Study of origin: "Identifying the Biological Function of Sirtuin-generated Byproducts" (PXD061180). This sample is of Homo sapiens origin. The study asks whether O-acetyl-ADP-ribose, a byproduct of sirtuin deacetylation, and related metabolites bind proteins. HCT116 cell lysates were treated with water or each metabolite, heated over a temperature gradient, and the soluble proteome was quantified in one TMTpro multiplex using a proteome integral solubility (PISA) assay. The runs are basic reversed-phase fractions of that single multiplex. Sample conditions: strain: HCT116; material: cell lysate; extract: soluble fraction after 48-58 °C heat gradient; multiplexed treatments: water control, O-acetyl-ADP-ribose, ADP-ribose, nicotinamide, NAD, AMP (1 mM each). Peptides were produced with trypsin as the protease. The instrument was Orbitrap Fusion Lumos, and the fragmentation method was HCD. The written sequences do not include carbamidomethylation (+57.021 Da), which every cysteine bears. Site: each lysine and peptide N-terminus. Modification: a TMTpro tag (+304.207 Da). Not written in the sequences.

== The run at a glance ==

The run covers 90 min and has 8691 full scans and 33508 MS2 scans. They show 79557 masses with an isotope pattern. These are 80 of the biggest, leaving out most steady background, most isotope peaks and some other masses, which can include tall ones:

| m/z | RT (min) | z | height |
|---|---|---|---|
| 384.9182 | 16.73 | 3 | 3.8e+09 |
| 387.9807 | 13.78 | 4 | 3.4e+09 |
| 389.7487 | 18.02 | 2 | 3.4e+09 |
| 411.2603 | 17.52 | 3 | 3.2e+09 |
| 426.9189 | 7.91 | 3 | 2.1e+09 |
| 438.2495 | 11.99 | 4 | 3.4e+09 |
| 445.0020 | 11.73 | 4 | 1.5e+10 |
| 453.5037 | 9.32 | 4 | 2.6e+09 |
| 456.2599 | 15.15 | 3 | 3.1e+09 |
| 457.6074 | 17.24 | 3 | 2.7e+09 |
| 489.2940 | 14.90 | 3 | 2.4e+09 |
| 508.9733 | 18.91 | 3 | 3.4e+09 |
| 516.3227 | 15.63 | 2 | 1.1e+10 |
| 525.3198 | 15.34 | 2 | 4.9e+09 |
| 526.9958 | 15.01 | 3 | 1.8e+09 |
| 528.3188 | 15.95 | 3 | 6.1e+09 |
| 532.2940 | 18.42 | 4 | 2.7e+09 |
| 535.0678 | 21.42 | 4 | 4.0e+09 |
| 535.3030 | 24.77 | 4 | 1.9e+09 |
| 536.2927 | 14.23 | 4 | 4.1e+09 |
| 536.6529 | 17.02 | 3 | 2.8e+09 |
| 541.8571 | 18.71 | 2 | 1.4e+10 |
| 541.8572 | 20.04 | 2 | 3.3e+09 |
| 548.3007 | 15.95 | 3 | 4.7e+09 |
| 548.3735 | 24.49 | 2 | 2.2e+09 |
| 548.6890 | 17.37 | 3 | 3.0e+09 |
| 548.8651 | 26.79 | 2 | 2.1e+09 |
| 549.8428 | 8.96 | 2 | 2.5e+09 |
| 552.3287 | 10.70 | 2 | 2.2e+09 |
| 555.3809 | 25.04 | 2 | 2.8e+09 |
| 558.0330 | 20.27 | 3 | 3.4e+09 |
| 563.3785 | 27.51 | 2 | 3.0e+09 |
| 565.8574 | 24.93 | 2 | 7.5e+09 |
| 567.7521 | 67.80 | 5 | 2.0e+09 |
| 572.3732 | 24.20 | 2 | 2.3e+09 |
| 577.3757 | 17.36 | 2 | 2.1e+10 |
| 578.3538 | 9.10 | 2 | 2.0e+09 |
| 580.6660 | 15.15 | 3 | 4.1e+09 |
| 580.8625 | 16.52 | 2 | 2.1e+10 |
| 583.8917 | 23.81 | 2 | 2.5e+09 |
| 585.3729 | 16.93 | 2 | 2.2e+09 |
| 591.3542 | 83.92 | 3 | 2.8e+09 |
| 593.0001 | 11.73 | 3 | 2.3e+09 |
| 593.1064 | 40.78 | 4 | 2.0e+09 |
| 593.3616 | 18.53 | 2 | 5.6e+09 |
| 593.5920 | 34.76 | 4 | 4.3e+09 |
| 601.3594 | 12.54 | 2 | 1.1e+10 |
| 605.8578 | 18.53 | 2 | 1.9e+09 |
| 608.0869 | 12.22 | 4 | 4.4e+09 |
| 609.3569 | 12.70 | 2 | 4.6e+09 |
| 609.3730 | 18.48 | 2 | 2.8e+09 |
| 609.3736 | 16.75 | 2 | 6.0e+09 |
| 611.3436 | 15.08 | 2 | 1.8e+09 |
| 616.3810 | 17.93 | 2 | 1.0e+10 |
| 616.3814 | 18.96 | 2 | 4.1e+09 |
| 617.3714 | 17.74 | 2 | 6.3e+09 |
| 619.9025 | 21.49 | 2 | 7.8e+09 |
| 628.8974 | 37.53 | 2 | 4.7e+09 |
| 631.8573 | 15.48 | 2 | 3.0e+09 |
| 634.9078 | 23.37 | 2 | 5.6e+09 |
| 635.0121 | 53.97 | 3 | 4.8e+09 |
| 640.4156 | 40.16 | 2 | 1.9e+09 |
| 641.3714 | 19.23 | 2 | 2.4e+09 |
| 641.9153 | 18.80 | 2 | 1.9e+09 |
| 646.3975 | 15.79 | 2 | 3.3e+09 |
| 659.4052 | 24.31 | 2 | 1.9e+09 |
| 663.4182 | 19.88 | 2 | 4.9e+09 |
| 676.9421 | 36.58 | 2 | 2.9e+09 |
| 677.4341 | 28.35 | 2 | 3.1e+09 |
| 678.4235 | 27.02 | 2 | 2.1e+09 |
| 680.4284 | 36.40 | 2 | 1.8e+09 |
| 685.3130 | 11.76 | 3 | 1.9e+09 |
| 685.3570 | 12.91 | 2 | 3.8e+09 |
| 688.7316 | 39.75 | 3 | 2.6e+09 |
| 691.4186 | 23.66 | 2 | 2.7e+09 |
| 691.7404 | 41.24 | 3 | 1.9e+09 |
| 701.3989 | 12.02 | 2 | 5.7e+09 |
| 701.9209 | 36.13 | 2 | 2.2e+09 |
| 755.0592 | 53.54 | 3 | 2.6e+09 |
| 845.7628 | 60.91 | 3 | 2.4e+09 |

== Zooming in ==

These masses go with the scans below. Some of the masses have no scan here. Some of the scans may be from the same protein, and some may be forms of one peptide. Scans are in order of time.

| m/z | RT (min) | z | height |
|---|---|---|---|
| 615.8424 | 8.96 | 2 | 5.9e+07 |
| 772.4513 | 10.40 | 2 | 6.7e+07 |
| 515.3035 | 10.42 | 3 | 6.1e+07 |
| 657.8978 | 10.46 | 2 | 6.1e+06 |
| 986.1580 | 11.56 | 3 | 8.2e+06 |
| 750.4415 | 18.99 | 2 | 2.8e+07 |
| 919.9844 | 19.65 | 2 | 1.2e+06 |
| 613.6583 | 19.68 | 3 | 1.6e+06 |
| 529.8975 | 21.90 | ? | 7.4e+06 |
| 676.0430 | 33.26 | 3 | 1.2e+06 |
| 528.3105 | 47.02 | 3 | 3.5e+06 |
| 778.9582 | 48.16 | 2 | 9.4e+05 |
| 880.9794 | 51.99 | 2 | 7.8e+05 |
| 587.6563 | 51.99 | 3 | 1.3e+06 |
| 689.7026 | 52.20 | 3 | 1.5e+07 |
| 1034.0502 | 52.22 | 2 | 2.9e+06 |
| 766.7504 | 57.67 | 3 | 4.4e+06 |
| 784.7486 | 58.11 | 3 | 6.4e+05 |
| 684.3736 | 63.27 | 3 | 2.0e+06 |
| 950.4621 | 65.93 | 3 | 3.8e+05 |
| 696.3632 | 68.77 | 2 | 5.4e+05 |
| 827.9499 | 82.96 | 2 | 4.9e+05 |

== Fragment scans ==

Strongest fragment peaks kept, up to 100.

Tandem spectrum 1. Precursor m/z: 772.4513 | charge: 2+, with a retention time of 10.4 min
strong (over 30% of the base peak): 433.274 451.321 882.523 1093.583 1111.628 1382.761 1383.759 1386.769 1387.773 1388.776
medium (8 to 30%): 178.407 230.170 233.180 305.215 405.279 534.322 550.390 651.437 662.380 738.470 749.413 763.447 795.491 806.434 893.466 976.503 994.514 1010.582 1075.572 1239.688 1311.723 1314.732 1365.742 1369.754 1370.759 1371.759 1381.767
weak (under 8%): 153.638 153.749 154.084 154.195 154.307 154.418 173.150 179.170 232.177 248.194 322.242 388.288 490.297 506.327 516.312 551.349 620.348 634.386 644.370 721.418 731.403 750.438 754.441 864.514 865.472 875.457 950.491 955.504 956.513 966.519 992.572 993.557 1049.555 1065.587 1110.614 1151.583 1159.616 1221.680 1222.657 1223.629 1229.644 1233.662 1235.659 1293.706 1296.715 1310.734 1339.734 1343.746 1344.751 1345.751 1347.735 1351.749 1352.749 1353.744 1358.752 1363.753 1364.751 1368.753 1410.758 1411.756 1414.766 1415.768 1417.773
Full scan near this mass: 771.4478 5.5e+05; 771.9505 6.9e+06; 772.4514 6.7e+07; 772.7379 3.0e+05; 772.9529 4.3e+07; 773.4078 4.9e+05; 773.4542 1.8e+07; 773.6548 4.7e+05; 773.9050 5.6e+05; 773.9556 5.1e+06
Possible identities:
1) QTQSGSTVK	firm
Source protein: Protease 1 (P15636, Achromobacter lyticus), a common contaminant
Fragment annotation:
305.215  cleaved tag
405.279  a1
433.274  b1
451.321  y1
506.327  a2
516.312  b2-H2O
534.322  b2
550.390  y2
634.386  a3
644.370  b3-H2O
651.437  y3
662.380  b3
721.418  a4
731.403  b4-H2O
738.470  y4
749.413  b4
763.447  prec-H2O++
795.491  y5
806.434  b5
864.514  y6-H2O
865.472  a6
875.457  b6-H2O
882.523  y6
893.466  b6
966.519  a7
976.503  b7-H2O
992.572  y7-H2O
993.557  y7-NH3
994.514  b7
1010.582  y7
1065.587  a8
1075.572  b8-H2O
1093.583  b8
1111.628  y8

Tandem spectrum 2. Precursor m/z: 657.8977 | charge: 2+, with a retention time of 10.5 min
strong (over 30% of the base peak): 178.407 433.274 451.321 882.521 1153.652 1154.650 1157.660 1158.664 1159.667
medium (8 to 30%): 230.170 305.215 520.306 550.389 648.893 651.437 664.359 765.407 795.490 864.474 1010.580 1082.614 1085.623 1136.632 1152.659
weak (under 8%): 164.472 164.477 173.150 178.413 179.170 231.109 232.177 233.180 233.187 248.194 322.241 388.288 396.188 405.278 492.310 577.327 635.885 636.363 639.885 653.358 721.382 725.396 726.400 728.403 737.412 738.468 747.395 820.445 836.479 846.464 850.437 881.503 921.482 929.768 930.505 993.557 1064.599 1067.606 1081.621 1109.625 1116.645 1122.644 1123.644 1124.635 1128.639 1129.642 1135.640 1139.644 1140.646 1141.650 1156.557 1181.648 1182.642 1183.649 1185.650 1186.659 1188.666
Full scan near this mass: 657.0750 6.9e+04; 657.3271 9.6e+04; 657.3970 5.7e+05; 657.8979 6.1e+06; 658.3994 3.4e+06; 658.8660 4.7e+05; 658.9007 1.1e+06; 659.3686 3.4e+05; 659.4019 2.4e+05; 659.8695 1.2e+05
Compared with scan 1, this peptide measures about 229.11 Da lighter. Recurring here: scan 1's b1, y1, y2, y3, y4, y5 and y6. Shifted by that mass: that scan's b4 to 520.306 (b2 here), b5 to 577.327 (b3 here), b6 to 664.359 (b4 here), b7 to 765.407 (b5 here), b8 to 864.474 (b6 here).
Possible identities:
1) QSGSTVK	firm
Source protein: Protease 1 (P15636, Achromobacter lyticus), a common contaminant
Fragment annotation:
305.215  cleaved tag
405.278  a1
433.274  b1
451.321  y1
492.310  a2
520.306  b2
550.389  y2
577.327  b3
636.363  a4
648.893  prec-H2O++
651.437  y3
664.359  b4
737.412  a5
738.468  y4
747.395  b5-H2O
765.407  b5
795.490  y5
836.479  a6
846.464  b6-H2O
864.474  b6
882.521  y6

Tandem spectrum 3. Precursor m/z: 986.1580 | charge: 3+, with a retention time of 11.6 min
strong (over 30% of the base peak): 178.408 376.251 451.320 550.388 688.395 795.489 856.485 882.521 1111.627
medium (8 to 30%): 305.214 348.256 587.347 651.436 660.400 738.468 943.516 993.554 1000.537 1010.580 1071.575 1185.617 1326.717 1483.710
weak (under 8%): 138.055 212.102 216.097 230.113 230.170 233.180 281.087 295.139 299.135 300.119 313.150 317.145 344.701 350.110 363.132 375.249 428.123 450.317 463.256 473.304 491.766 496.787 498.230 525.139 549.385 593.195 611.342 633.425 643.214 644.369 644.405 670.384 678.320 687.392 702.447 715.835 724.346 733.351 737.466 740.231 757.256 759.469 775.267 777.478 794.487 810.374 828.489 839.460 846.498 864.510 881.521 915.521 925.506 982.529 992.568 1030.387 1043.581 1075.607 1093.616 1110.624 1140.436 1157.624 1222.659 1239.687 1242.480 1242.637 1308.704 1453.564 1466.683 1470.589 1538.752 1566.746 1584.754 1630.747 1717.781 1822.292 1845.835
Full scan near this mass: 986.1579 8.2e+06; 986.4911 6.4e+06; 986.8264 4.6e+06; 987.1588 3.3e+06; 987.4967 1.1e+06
Against scan 1, this peptide measures about 1412.56 Da heavier. Recurring here: scan 1's y1, y2, y3, y4, y5, y6, y7 and y8. Moved by the same mass: scan 1's b1 to 1845.835 (b17 here).
Possible identities:
1) APNTPASGANGD[Dehydrated]GSM[Oxidation]SQTQSGSTVK	tentative
2) APNTPASGANGDGS[Dehydrated]M[Oxidation]SQTQSGSTVK	speculative
The peaks do not settle the modification site.
Source protein: Protease 1 (P15636, Achromobacter lyticus), a common contaminant
Fragment annotation (first sequence):
212.102  internal-PN
216.097  internal-NT
230.113  internal-QT
295.139  internal-PNT-H2O
299.135  internal-SQT-H2O
305.214  cleaved tag
313.150  internal-PNT
317.145  internal-SQT
348.256  a1
363.132  internal-M[Oxidation]SQ
376.251  b1
451.320  y1
473.304  b2
496.787  y7-H2O++
498.230  internal-PASGAN
550.388  y2
587.347  b3
611.342  y9-H2O++
633.425  y3-H2O
651.436  y3
660.400  a4
670.384  b4-H2O
688.395  b4
738.468  y4
777.478  y5-H2O
795.489  y5
828.489  a6
839.460  b6-NH3
856.485  b6
864.510  y6-H2O
882.521  y6
915.521  a7
925.506  b7-H2O
943.516  b7
982.529  b8-H2O
992.568  y7-H2O
993.554  y7-NH3
1000.537  b8
1010.580  y7
1043.581  a9
1071.575  b9
1093.616  y8-H2O
1111.627  y8
1157.624  a10
1185.617  b10
1222.659  y9-NH3
1239.687  y9
1242.637  b11
1308.704  y10-H2O
1326.717  y10
1466.683  b14-NH3
1483.710  b14
1566.746  b15-CH4SO
1630.747  b15
1717.781  b16
1845.835  b17

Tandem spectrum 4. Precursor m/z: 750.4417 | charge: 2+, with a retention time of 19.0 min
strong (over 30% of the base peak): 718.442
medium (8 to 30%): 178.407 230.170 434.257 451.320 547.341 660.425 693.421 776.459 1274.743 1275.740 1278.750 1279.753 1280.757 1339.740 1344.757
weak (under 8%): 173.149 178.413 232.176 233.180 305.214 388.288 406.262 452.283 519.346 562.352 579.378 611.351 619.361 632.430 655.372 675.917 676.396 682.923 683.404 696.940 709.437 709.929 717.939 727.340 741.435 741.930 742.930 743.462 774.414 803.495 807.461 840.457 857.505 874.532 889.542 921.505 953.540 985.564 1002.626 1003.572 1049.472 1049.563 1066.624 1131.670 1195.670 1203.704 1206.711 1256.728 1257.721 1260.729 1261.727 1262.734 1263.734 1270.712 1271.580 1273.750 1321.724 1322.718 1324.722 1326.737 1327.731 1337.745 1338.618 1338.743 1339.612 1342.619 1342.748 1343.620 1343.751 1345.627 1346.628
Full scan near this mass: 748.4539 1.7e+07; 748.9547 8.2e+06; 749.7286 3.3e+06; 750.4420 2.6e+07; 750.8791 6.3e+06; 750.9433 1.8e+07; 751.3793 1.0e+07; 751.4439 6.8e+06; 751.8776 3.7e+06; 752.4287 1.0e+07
Possible identities:
1) ELLM[Oxidation]NQK	firm
Source protein: Protein FAM107B (FAM107B, Q9H098)
Fragment annotation:
305.214  cleaved tag
406.262  a1
434.257  b1
451.320  y1
519.346  a2
547.341  b2
562.352  y2-NH3
579.378  y2
632.430  a3
660.425  b3
676.396  y3-NH3
693.421  y3
718.442  prec-CH4SO++
741.435  prec-H2O++
741.930  prec-NH3++
743.462  b4-CH4SO
776.459  y4-CH4SO
807.461  b4
840.457  y4
857.505  b5-CH4SO
889.542  y5-CH4SO
921.505  b5
953.540  y5
985.564  b6-CH4SO
1002.626  y6-CH4SO
1049.563  b6
1066.624  y6

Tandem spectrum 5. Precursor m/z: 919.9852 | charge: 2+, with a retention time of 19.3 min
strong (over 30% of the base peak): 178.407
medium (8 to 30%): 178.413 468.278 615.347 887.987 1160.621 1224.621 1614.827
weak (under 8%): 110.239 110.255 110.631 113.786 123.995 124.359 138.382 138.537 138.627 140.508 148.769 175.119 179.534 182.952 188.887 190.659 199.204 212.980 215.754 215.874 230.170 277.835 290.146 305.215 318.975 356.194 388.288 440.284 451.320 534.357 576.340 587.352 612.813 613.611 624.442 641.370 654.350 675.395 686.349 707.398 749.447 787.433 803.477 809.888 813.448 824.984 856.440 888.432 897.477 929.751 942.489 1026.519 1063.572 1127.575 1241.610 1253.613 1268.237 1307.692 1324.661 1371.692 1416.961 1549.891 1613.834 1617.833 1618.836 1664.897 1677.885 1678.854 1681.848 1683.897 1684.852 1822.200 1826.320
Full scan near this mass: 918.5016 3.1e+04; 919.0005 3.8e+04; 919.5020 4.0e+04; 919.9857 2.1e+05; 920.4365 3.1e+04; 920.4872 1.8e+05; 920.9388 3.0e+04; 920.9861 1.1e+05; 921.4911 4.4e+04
Possible identities:
1) YFPGQESQM[Oxidation]K	firm
Source protein: Transmembrane and ubiquitin-like domain-containing protein 2 (TMUB2, Q71RG4)
Fragment annotation:
305.215  cleaved tag
440.284  a1
451.320  y1
468.278  b1
534.357  y2-CH4SO
587.352  a2
612.813  y8++
615.347  b2
654.350  y9-CH4SO++
686.349  y9++
749.447  y4-CH4SO
813.448  y4
887.987  prec-CH4SO++
897.477  b5
942.489  y5
1026.519  b6
1063.572  y7-CH4SO
1127.575  y7
1160.621  y8-CH4SO
1224.621  y8
1241.610  b8
1307.692  y9-CH4SO
1371.692  y9

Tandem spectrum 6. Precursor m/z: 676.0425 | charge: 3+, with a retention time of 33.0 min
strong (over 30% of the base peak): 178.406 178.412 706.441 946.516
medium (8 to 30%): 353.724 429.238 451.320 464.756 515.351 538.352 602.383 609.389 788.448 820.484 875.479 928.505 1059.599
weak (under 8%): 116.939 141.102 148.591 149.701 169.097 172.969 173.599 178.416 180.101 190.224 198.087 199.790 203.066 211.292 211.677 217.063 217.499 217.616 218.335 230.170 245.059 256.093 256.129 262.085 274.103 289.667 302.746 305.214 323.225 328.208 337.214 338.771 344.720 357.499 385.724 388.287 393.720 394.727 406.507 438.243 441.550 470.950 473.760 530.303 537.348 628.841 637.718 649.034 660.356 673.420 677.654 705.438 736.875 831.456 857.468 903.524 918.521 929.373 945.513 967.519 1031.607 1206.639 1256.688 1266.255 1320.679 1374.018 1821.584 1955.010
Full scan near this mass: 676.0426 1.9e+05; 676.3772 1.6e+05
Possible identities:
1) PISADSAIM[Oxidation]NPASK	firm
Source protein: Clathrin heavy chain 1 (CLTC, Q00610)
Fragment annotation:
141.102  internal-PA-CO
169.097  internal-PA
203.066  internal-DS
256.093  internal-SAD-H2O
256.129  internal-PAS
262.085  internal-M[Oxidation]N
274.103  internal-SAD
305.214  cleaved tag
344.720  y4-H2O++
353.724  y4++
451.320  y1
515.351  b2
538.352  y2
602.383  b3
609.389  y3
673.420  b4
706.441  y4
788.448  b5
820.484  y5
857.468  b6-H2O
875.479  b6
903.524  y6-CH4SO
918.521  a7
928.505  b7-H2O
946.516  b7
967.519  y6
1031.607  a8
1059.599  b8
1206.639  b9
1256.688  b10-CH4SO
1320.679  b10

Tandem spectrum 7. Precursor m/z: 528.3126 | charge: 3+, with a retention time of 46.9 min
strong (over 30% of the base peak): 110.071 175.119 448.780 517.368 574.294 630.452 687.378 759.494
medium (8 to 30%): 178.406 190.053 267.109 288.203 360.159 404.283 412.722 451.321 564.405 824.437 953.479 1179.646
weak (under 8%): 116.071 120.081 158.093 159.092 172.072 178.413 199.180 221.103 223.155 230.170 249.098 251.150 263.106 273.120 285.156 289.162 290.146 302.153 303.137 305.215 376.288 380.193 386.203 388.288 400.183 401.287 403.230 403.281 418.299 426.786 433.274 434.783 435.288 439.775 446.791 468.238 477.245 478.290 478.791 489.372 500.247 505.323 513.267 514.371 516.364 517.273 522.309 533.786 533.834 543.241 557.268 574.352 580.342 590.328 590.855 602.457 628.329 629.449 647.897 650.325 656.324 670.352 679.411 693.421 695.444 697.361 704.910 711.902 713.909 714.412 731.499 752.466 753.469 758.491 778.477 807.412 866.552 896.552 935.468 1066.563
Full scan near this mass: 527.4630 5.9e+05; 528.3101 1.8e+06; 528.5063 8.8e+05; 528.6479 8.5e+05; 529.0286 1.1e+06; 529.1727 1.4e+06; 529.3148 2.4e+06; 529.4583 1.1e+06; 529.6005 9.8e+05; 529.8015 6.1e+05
Possible identities:
1) VLIEHIGNLDR	firm
Source protein: Clathrin heavy chain 1 (CLTC, Q00610) (or a close relative)
Fragment annotation:
110.071  imm H
158.093  y1-NH3
172.072  internal-GN
175.119  y1
223.155  internal-HI-CO
249.098  internal-EH-H2O
251.150  internal-HI
267.109  internal-EH
273.120  y2-NH3
285.156  internal-IGN
290.146  y2
305.215  cleaved tag
376.288  a1
380.193  internal-IEH
386.203  y3-NH3
400.183  internal-GNLD
403.230  y3
404.283  b1
412.722  y7++
439.775  b5-H2O++
448.780  b5++
468.238  y8-H2O++
477.245  y8++
489.372  a2
500.247  y4-NH3
505.323  b6++
517.273  y4
517.368  b2
522.309  prec-H2O+++
533.786  y9++
533.834  b7++
557.268  y5-NH3
574.294  y5
590.328  y10++
590.855  b8++
602.457  a3
630.452  b3
670.352  y6-NH3
687.378  y6
704.910  b10++
731.499  a4
759.494  b4
807.412  y7-NH3
824.437  y7
896.552  b5
935.468  y8-H2O
953.479  y8
1066.563  y9
1179.646  y10

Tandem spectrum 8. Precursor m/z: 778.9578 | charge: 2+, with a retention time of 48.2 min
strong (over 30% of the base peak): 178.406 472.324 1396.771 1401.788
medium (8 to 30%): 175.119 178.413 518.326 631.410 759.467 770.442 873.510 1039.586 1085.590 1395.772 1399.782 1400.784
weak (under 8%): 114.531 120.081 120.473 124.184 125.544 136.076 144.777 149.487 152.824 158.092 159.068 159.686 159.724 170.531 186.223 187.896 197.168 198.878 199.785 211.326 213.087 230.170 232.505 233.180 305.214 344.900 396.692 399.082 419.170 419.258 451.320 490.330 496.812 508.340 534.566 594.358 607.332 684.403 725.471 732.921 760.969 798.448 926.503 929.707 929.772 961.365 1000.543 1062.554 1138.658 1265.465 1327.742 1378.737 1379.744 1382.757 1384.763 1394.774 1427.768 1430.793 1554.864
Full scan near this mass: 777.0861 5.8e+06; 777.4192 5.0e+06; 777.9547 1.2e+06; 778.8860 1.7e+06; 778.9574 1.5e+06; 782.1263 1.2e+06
Possible identities:
1) NVLQNPDLALR	firm
Source protein: Clathrin heavy chain 1 (CLTC, Q00610)
Fragment annotation:
158.092  y1-NH3
175.119  y1
305.214  cleaved tag
419.258  b1
472.324  y4
490.330  a2
518.326  b2
631.410  b3
684.403  y6
759.467  b4
770.442  prec-NH3++
798.448  y7
873.510  b5
926.503  y8
1039.586  y9
1085.590  b7
1138.658  y10

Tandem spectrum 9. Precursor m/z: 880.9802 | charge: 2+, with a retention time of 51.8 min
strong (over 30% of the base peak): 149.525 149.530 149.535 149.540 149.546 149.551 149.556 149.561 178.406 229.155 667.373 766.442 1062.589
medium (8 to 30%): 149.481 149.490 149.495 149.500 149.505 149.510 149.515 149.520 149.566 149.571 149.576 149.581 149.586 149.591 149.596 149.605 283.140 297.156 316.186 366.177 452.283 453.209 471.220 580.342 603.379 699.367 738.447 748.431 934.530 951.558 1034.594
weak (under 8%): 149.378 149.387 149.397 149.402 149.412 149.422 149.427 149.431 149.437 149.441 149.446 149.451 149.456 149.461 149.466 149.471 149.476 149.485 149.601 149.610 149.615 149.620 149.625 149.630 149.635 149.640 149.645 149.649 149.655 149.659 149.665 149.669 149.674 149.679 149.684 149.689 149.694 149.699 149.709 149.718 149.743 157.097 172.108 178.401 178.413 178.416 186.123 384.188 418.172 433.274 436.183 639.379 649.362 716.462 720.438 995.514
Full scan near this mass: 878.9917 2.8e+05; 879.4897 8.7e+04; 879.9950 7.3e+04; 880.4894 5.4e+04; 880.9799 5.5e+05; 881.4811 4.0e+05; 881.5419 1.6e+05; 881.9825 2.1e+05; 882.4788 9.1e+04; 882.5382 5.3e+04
Possible identities:
1) FQSVPAQPGQTSPL	firm
Source protein: Clathrin heavy chain 1 (CLTC, Q00610)
Fragment annotation:
229.155  y2
283.140  internal-QPG
297.156  internal-PAQ
316.186  y3
384.188  internal-PGQT
452.283  b1
471.220  internal-PGQTS
580.342  b2
639.379  a3
649.362  b3-H2O
667.373  b3
699.367  y7
738.447  a4
748.431  b4-H2O
766.442  b4
934.530  b6
995.514  y10
1034.594  a7
1062.589  b7

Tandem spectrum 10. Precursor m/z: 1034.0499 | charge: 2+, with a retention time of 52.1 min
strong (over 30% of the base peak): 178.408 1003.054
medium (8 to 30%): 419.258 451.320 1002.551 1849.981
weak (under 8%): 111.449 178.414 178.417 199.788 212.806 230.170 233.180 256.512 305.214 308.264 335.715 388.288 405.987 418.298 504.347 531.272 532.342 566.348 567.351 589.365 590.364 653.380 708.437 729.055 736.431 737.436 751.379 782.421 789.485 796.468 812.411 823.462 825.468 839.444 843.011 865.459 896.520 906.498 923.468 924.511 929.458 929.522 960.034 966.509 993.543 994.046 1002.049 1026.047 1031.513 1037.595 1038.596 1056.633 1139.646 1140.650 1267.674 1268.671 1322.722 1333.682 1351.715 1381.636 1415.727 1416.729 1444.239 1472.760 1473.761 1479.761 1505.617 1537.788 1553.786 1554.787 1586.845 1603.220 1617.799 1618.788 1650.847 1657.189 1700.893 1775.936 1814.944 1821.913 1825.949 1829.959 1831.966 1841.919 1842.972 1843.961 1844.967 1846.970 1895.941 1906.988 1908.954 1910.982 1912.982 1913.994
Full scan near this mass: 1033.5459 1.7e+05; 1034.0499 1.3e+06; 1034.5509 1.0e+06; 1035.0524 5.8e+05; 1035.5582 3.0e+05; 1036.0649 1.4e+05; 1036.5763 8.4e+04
Possible identities:
1) NIGFSTLTM[Oxidation]ESDK	firm
Source protein: Clathrin heavy chain 1 (CLTC, Q00610) (or a close relative)
Fragment annotation:
305.214  cleaved tag
419.258  b1
451.320  y1
504.347  a2
532.342  b2
566.348  y2
589.365  b3
653.380  y3
708.437  a4
736.431  b4
782.421  y4
823.462  b5
865.459  y5-CH4SO
896.520  a6
906.498  b6-H2O
924.511  b6
929.458  y5
966.509  y6-CH4SO
1002.049  prec-CH4SO++
1002.551  prec-CH4SO++ iso1
1037.595  b7
1038.596  b7 iso1
1267.674  b9-H2O

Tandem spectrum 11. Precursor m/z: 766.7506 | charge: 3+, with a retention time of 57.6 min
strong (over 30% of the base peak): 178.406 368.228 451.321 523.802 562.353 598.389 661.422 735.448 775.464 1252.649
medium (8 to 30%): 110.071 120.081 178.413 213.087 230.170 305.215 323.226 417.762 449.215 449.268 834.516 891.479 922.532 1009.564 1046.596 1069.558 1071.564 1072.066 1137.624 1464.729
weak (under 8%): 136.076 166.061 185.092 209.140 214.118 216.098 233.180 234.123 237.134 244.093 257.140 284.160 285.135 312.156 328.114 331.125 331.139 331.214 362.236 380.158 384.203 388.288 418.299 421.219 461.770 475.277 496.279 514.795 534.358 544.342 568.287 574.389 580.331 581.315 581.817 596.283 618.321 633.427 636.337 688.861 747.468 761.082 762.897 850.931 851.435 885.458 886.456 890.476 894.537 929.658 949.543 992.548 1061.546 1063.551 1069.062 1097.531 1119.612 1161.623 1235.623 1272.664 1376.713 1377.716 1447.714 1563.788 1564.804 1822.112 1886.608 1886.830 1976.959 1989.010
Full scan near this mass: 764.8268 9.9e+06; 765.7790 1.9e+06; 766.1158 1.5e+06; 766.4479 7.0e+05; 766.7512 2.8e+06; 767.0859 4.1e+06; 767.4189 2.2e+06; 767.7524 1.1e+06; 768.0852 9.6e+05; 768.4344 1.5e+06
Possible identities:
1) GSIVNFSQDPDVHFK	firm
Source protein: Clathrin heavy chain 1 (CLTC, Q00610)
Fragment annotation:
110.071  imm H
120.081  imm F
185.092  internal-DP-CO
209.140  internal-VH-CO
213.087  internal-DP
214.118  internal-VN
216.098  internal-SQ
237.134  internal-VH
244.093  internal-QD
257.140  internal-HF-CO
285.135  internal-HF
305.215  cleaved tag
312.156  internal-PDV
328.114  internal-DPD
331.125  internal-SQD
362.236  b1
368.228  y3++
384.203  internal-VHF
417.762  y4++
449.215  internal-PDVH
449.268  b2
451.321  y1
475.277  y5++
514.795  y6-H2O++
523.802  y6++
534.358  a3
544.342  b3-H2O
562.353  b3
581.315  y7++
581.817  y7++ iso1
596.283  internal-PDVHF
598.389  y2
633.427  a4
636.337  y8-H2O++
661.422  b4
688.861  y9++
735.448  y3
747.468  a5
761.082  prec-NH3+++
775.464  b5
834.516  y4
850.931  b13++
851.435  b13++ iso1
894.537  a6
922.532  b6
949.543  y5
1009.564  b7
1046.596  y6
1119.612  b8-H2O
1137.624  b8
1161.623  y7
1235.623  b9-NH3
1252.649  b9
1272.664  y8-NH3
1376.713  y9
1377.716  y9 iso1
1447.714  b11-NH3
1464.729  b11
1563.788  b12
1564.804  b12 iso1

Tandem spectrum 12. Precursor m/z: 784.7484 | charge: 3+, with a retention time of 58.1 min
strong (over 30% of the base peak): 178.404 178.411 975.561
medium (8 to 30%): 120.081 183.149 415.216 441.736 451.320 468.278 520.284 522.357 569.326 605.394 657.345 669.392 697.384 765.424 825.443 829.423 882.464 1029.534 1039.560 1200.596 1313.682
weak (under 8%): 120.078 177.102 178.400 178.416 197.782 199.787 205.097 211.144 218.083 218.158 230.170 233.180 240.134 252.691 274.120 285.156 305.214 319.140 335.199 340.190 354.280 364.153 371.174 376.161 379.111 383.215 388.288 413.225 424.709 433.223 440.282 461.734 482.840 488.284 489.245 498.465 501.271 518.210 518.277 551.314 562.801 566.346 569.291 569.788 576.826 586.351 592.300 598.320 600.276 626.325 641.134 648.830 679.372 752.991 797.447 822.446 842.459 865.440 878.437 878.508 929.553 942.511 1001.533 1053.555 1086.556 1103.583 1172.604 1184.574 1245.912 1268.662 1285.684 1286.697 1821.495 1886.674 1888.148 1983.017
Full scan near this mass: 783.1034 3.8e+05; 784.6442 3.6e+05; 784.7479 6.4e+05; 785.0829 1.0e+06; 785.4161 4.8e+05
Possible identities:
1) YTQQGFGNLPICM[Oxidation]AK	firm
Source protein: Monofunctional C1-tetrahydrofolate synthase, mitochondrial (MTHFD1L, Q6UB35)
Fragment annotation:
120.081  imm F
177.102  internal-GF-CO
183.149  internal-LP-CO
205.097  internal-GF
211.144  internal-LP
274.120  internal-IC
285.156  internal-GNL
305.214  cleaved tag
319.140  internal-FGN
335.199  y3++
371.174  internal-PIC
376.161  internal-GFGN
379.111  internal-CM[Oxidation]A
383.215  y4-CH4SO++
415.216  y4++
440.282  a1
451.320  y1
468.278  b1
488.284  y6-CH4SO++
518.210  internal-PICM[Oxidation]
520.284  y6++
522.357  y2
551.314  b2-H2O
569.326  b2
576.826  y7++
605.394  y3-CH4SO
669.392  y3
679.372  b3-H2O
697.384  b3
765.424  y4-CH4SO
797.447  a4
825.443  b4
829.423  y4
865.440  b5-NH3
878.508  y5-CH4SO
882.464  b5
942.511  y5
975.561  y6-CH4SO
1001.533  a6
1029.534  b6
1039.560  y6
1086.556  b7
1172.604  a8
1200.596  b8
1285.684  a9
1286.697  a9 iso1
1313.682  b9

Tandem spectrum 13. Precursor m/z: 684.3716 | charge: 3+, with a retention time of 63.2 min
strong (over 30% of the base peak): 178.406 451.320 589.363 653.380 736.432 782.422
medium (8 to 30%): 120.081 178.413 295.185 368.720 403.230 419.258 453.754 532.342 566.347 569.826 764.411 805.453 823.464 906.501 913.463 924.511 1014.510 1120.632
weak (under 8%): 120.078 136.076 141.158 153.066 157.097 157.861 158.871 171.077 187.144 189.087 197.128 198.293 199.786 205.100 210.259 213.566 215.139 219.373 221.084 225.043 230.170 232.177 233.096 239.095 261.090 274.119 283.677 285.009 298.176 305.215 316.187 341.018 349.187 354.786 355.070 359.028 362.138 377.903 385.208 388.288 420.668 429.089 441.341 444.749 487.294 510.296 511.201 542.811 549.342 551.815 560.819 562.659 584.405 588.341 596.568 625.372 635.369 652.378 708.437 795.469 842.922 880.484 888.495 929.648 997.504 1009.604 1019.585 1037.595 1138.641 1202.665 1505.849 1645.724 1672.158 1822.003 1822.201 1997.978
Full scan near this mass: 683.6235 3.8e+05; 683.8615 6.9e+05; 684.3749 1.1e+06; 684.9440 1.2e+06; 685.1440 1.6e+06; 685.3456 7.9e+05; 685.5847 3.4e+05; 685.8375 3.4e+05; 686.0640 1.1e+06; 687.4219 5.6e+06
Against scan 10, the neutral mass is about 15.99 Da lighter. The peaks in common include scan 10's b4, b5, b6, b7, y1, y2, y3 and y4. Shifted by that mass: scan 10's y5 to 913.463.
Possible identities:
1) NIGFSTLTMESDK	firm
Source protein: Clathrin heavy chain 1 (CLTC, Q00610) (or a close relative)
Fragment annotation:
120.081  imm F
171.077  internal-ST-H2O
187.144  internal-TL-CO
189.087  internal-ST
197.128  internal-TL-H2O
205.100  internal-TM-CO
215.139  internal-TL
233.096  internal-TM
261.090  internal-ME
283.677  y2++
298.176  internal-TLT-H2O
305.215  cleaved tag
316.187  internal-TLT
362.138  internal-TME
419.258  b1
451.320  y1
532.342  b2
566.347  y2
589.363  b3
635.369  y3-H2O
653.380  y3
708.437  a4
736.432  b4
764.411  y4-H2O
782.422  y4
795.469  a5
805.453  b5-H2O
823.464  b5
906.501  b6-H2O
913.463  y5
924.511  b6
1009.604  a7
1014.510  y6
1019.585  b7-H2O
1037.595  b7
1120.632  b8-H2O
1138.641  b8

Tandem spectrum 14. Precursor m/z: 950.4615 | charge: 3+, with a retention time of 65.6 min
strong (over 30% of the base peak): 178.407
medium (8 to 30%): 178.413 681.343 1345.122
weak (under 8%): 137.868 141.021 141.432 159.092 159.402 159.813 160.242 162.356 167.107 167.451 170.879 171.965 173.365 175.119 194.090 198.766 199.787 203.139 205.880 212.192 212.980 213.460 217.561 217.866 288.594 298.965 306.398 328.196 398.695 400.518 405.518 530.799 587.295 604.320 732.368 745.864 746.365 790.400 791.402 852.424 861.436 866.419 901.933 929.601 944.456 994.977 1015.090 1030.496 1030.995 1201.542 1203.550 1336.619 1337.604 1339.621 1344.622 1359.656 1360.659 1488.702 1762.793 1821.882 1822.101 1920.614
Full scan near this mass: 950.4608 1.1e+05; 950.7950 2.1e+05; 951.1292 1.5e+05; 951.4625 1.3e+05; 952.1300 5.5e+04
Possible identities:
1) GASRPWEGTDEPGSAWAWPGFQR	good
Source protein: Torsin-3A (TOR3A, Q9H497)
Fragment annotation:
159.092  imm W
175.119  y1
587.295  y5-NH3
604.320  y5
681.343  b10++
745.864  b11++
746.365  b11++ iso1
790.400  y6
861.436  y7
866.419  b14++
901.933  b15++
944.456  prec-H2O+++
994.977  b16++
1030.496  b17++
1359.656  y12
1360.659  y12 iso1
1488.702  y13

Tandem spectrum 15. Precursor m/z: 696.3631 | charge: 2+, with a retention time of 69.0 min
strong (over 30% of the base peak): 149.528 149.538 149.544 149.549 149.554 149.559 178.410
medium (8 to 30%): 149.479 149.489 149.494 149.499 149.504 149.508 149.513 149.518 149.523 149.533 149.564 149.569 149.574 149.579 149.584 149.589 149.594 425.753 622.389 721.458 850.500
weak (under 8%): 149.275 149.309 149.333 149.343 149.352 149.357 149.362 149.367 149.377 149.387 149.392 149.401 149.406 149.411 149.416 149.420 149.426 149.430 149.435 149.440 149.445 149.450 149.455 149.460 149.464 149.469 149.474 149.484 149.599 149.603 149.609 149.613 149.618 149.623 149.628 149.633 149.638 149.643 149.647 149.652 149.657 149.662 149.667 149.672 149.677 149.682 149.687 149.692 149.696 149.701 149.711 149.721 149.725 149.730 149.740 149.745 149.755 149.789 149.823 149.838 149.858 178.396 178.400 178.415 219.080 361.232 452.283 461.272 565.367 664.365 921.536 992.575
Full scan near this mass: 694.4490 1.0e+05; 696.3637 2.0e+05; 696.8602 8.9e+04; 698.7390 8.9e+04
Possible identities:
1) FLGVEAAM[Oxidation]AY	fair
Source protein: Serine palmitoyltransferase 2 (SPTLC2, O15270), if the peptide is right
Fragment annotation:
452.283  b1
565.367  b2
622.389  b3
664.365  prec-CH4SO++
721.458  b4
850.500  b5
921.536  b6
992.575  b7

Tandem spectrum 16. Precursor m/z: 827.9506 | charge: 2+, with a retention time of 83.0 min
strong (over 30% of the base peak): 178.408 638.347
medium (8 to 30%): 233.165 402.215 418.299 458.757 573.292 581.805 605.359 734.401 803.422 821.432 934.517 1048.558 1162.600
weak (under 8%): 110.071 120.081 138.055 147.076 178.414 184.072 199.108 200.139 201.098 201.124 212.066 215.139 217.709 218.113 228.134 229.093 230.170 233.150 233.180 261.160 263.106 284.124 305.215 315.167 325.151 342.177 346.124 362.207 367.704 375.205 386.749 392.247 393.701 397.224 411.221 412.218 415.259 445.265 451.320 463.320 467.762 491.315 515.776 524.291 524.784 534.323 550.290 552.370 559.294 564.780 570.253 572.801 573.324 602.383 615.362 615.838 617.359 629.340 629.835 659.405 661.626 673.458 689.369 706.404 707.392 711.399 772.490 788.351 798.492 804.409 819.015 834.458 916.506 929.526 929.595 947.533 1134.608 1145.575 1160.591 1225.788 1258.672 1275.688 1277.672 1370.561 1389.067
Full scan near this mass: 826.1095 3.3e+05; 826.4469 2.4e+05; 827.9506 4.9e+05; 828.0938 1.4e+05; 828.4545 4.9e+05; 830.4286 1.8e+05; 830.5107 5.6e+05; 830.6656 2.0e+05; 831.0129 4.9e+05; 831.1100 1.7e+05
Possible identities:
1) SVNESLNNLFIT	firm
Source protein: Clathrin heavy chain 1 (CLTC, Q00610)
Fragment annotation:
120.081  imm F
215.139  y2-H2O
233.150  y2
305.215  cleaved tag
315.167  internal-SLN
342.177  internal-LNN
362.207  y3-H2O
375.205  internal-NLF
392.247  b1
463.320  a2
491.315  b2
605.359  b3
706.404  a4
734.401  b4
803.422  b5-H2O
804.409  b5-NH3
821.432  b5
916.506  b6-H2O
934.517  b6
1048.558  b7
1134.608  a8
1145.575  b8-NH3
1162.600  b8
1275.688  b9

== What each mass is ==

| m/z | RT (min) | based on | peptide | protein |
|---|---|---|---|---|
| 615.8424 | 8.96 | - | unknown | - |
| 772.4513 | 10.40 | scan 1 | QTQSGSTVK | Protease 1 (P15636) of Achromobacter lyticus, a contaminant |
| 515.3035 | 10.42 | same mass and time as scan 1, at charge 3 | QTQSGSTVK | Protease 1 (P15636) of Achromobacter lyticus, a contaminant |
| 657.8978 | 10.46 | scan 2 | QSGSTVK | Protease 1 (P15636) of Achromobacter lyticus, a contaminant |
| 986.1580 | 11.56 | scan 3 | APNTPASGANGD[Dehydrated]GSM[Oxidation]SQTQSGSTVK (site uncertain) | Protease 1 (P15636) of Achromobacter lyticus, a contaminant |
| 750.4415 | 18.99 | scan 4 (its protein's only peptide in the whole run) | ELLM[Oxidation]NQK | FAM107B (rests on one peptide) |
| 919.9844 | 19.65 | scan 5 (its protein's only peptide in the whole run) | YFPGQESQM[Oxidation]K | TMUB2 (rests on one peptide) |
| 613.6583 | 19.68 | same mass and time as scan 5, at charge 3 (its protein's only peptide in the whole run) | YFPGQESQM[Oxidation]K | TMUB2 (rests on one peptide) |
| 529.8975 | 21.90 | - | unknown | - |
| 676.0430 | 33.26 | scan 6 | PISADSAIM[Oxidation]NPASK | CLTC |
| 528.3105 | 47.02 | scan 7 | VLIEHIGNLDR | CLTC (or a close relative) |
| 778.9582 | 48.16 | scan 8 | NVLQNPDLALR | CLTC |
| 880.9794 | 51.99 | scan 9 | FQSVPAQPGQTSPL | CLTC |
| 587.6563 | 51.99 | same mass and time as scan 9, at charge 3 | FQSVPAQPGQTSPL | CLTC |
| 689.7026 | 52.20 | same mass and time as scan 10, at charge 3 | NIGFSTLTM[Oxidation]ESDK | CLTC (or a close relative) |
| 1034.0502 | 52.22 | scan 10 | NIGFSTLTM[Oxidation]ESDK | CLTC (or a close relative) |
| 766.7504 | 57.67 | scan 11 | GSIVNFSQDPDVHFK | CLTC |
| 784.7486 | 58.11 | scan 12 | YTQQGFGNLPICM[Oxidation]AK | MTHFD1L |
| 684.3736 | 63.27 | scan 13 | NIGFSTLTMESDK | CLTC (or a close relative) |
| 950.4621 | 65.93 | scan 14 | GASRPWEGTDEPGSAWAWPGFQR | TOR3A |
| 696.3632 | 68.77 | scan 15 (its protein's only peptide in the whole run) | FLGVEAAM[Oxidation]AY (uncertain) | SPTLC2, if the peptide is right (rests on one peptide) |
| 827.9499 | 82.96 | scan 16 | SVNESLNNLFIT | CLTC |

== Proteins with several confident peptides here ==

- Scans 1, 2 and 3: 3 peptides of Protease 1 (P15636, Achromobacter lyticus), a common contaminant. These scans cover residues 287-311 of its 653 residues.
- Scans 6, 7, 8, 9, 10, 11, 13 and 16: 7 peptides of Clathrin heavy chain 1 (CLTC, Q00610). These scans cover residues 24-36, 65-78, 340-350, 401-414, 716-730, 1084-1094 and 1462-1473 of its 1675 residues. 2 of the peptides could also come from a close relative.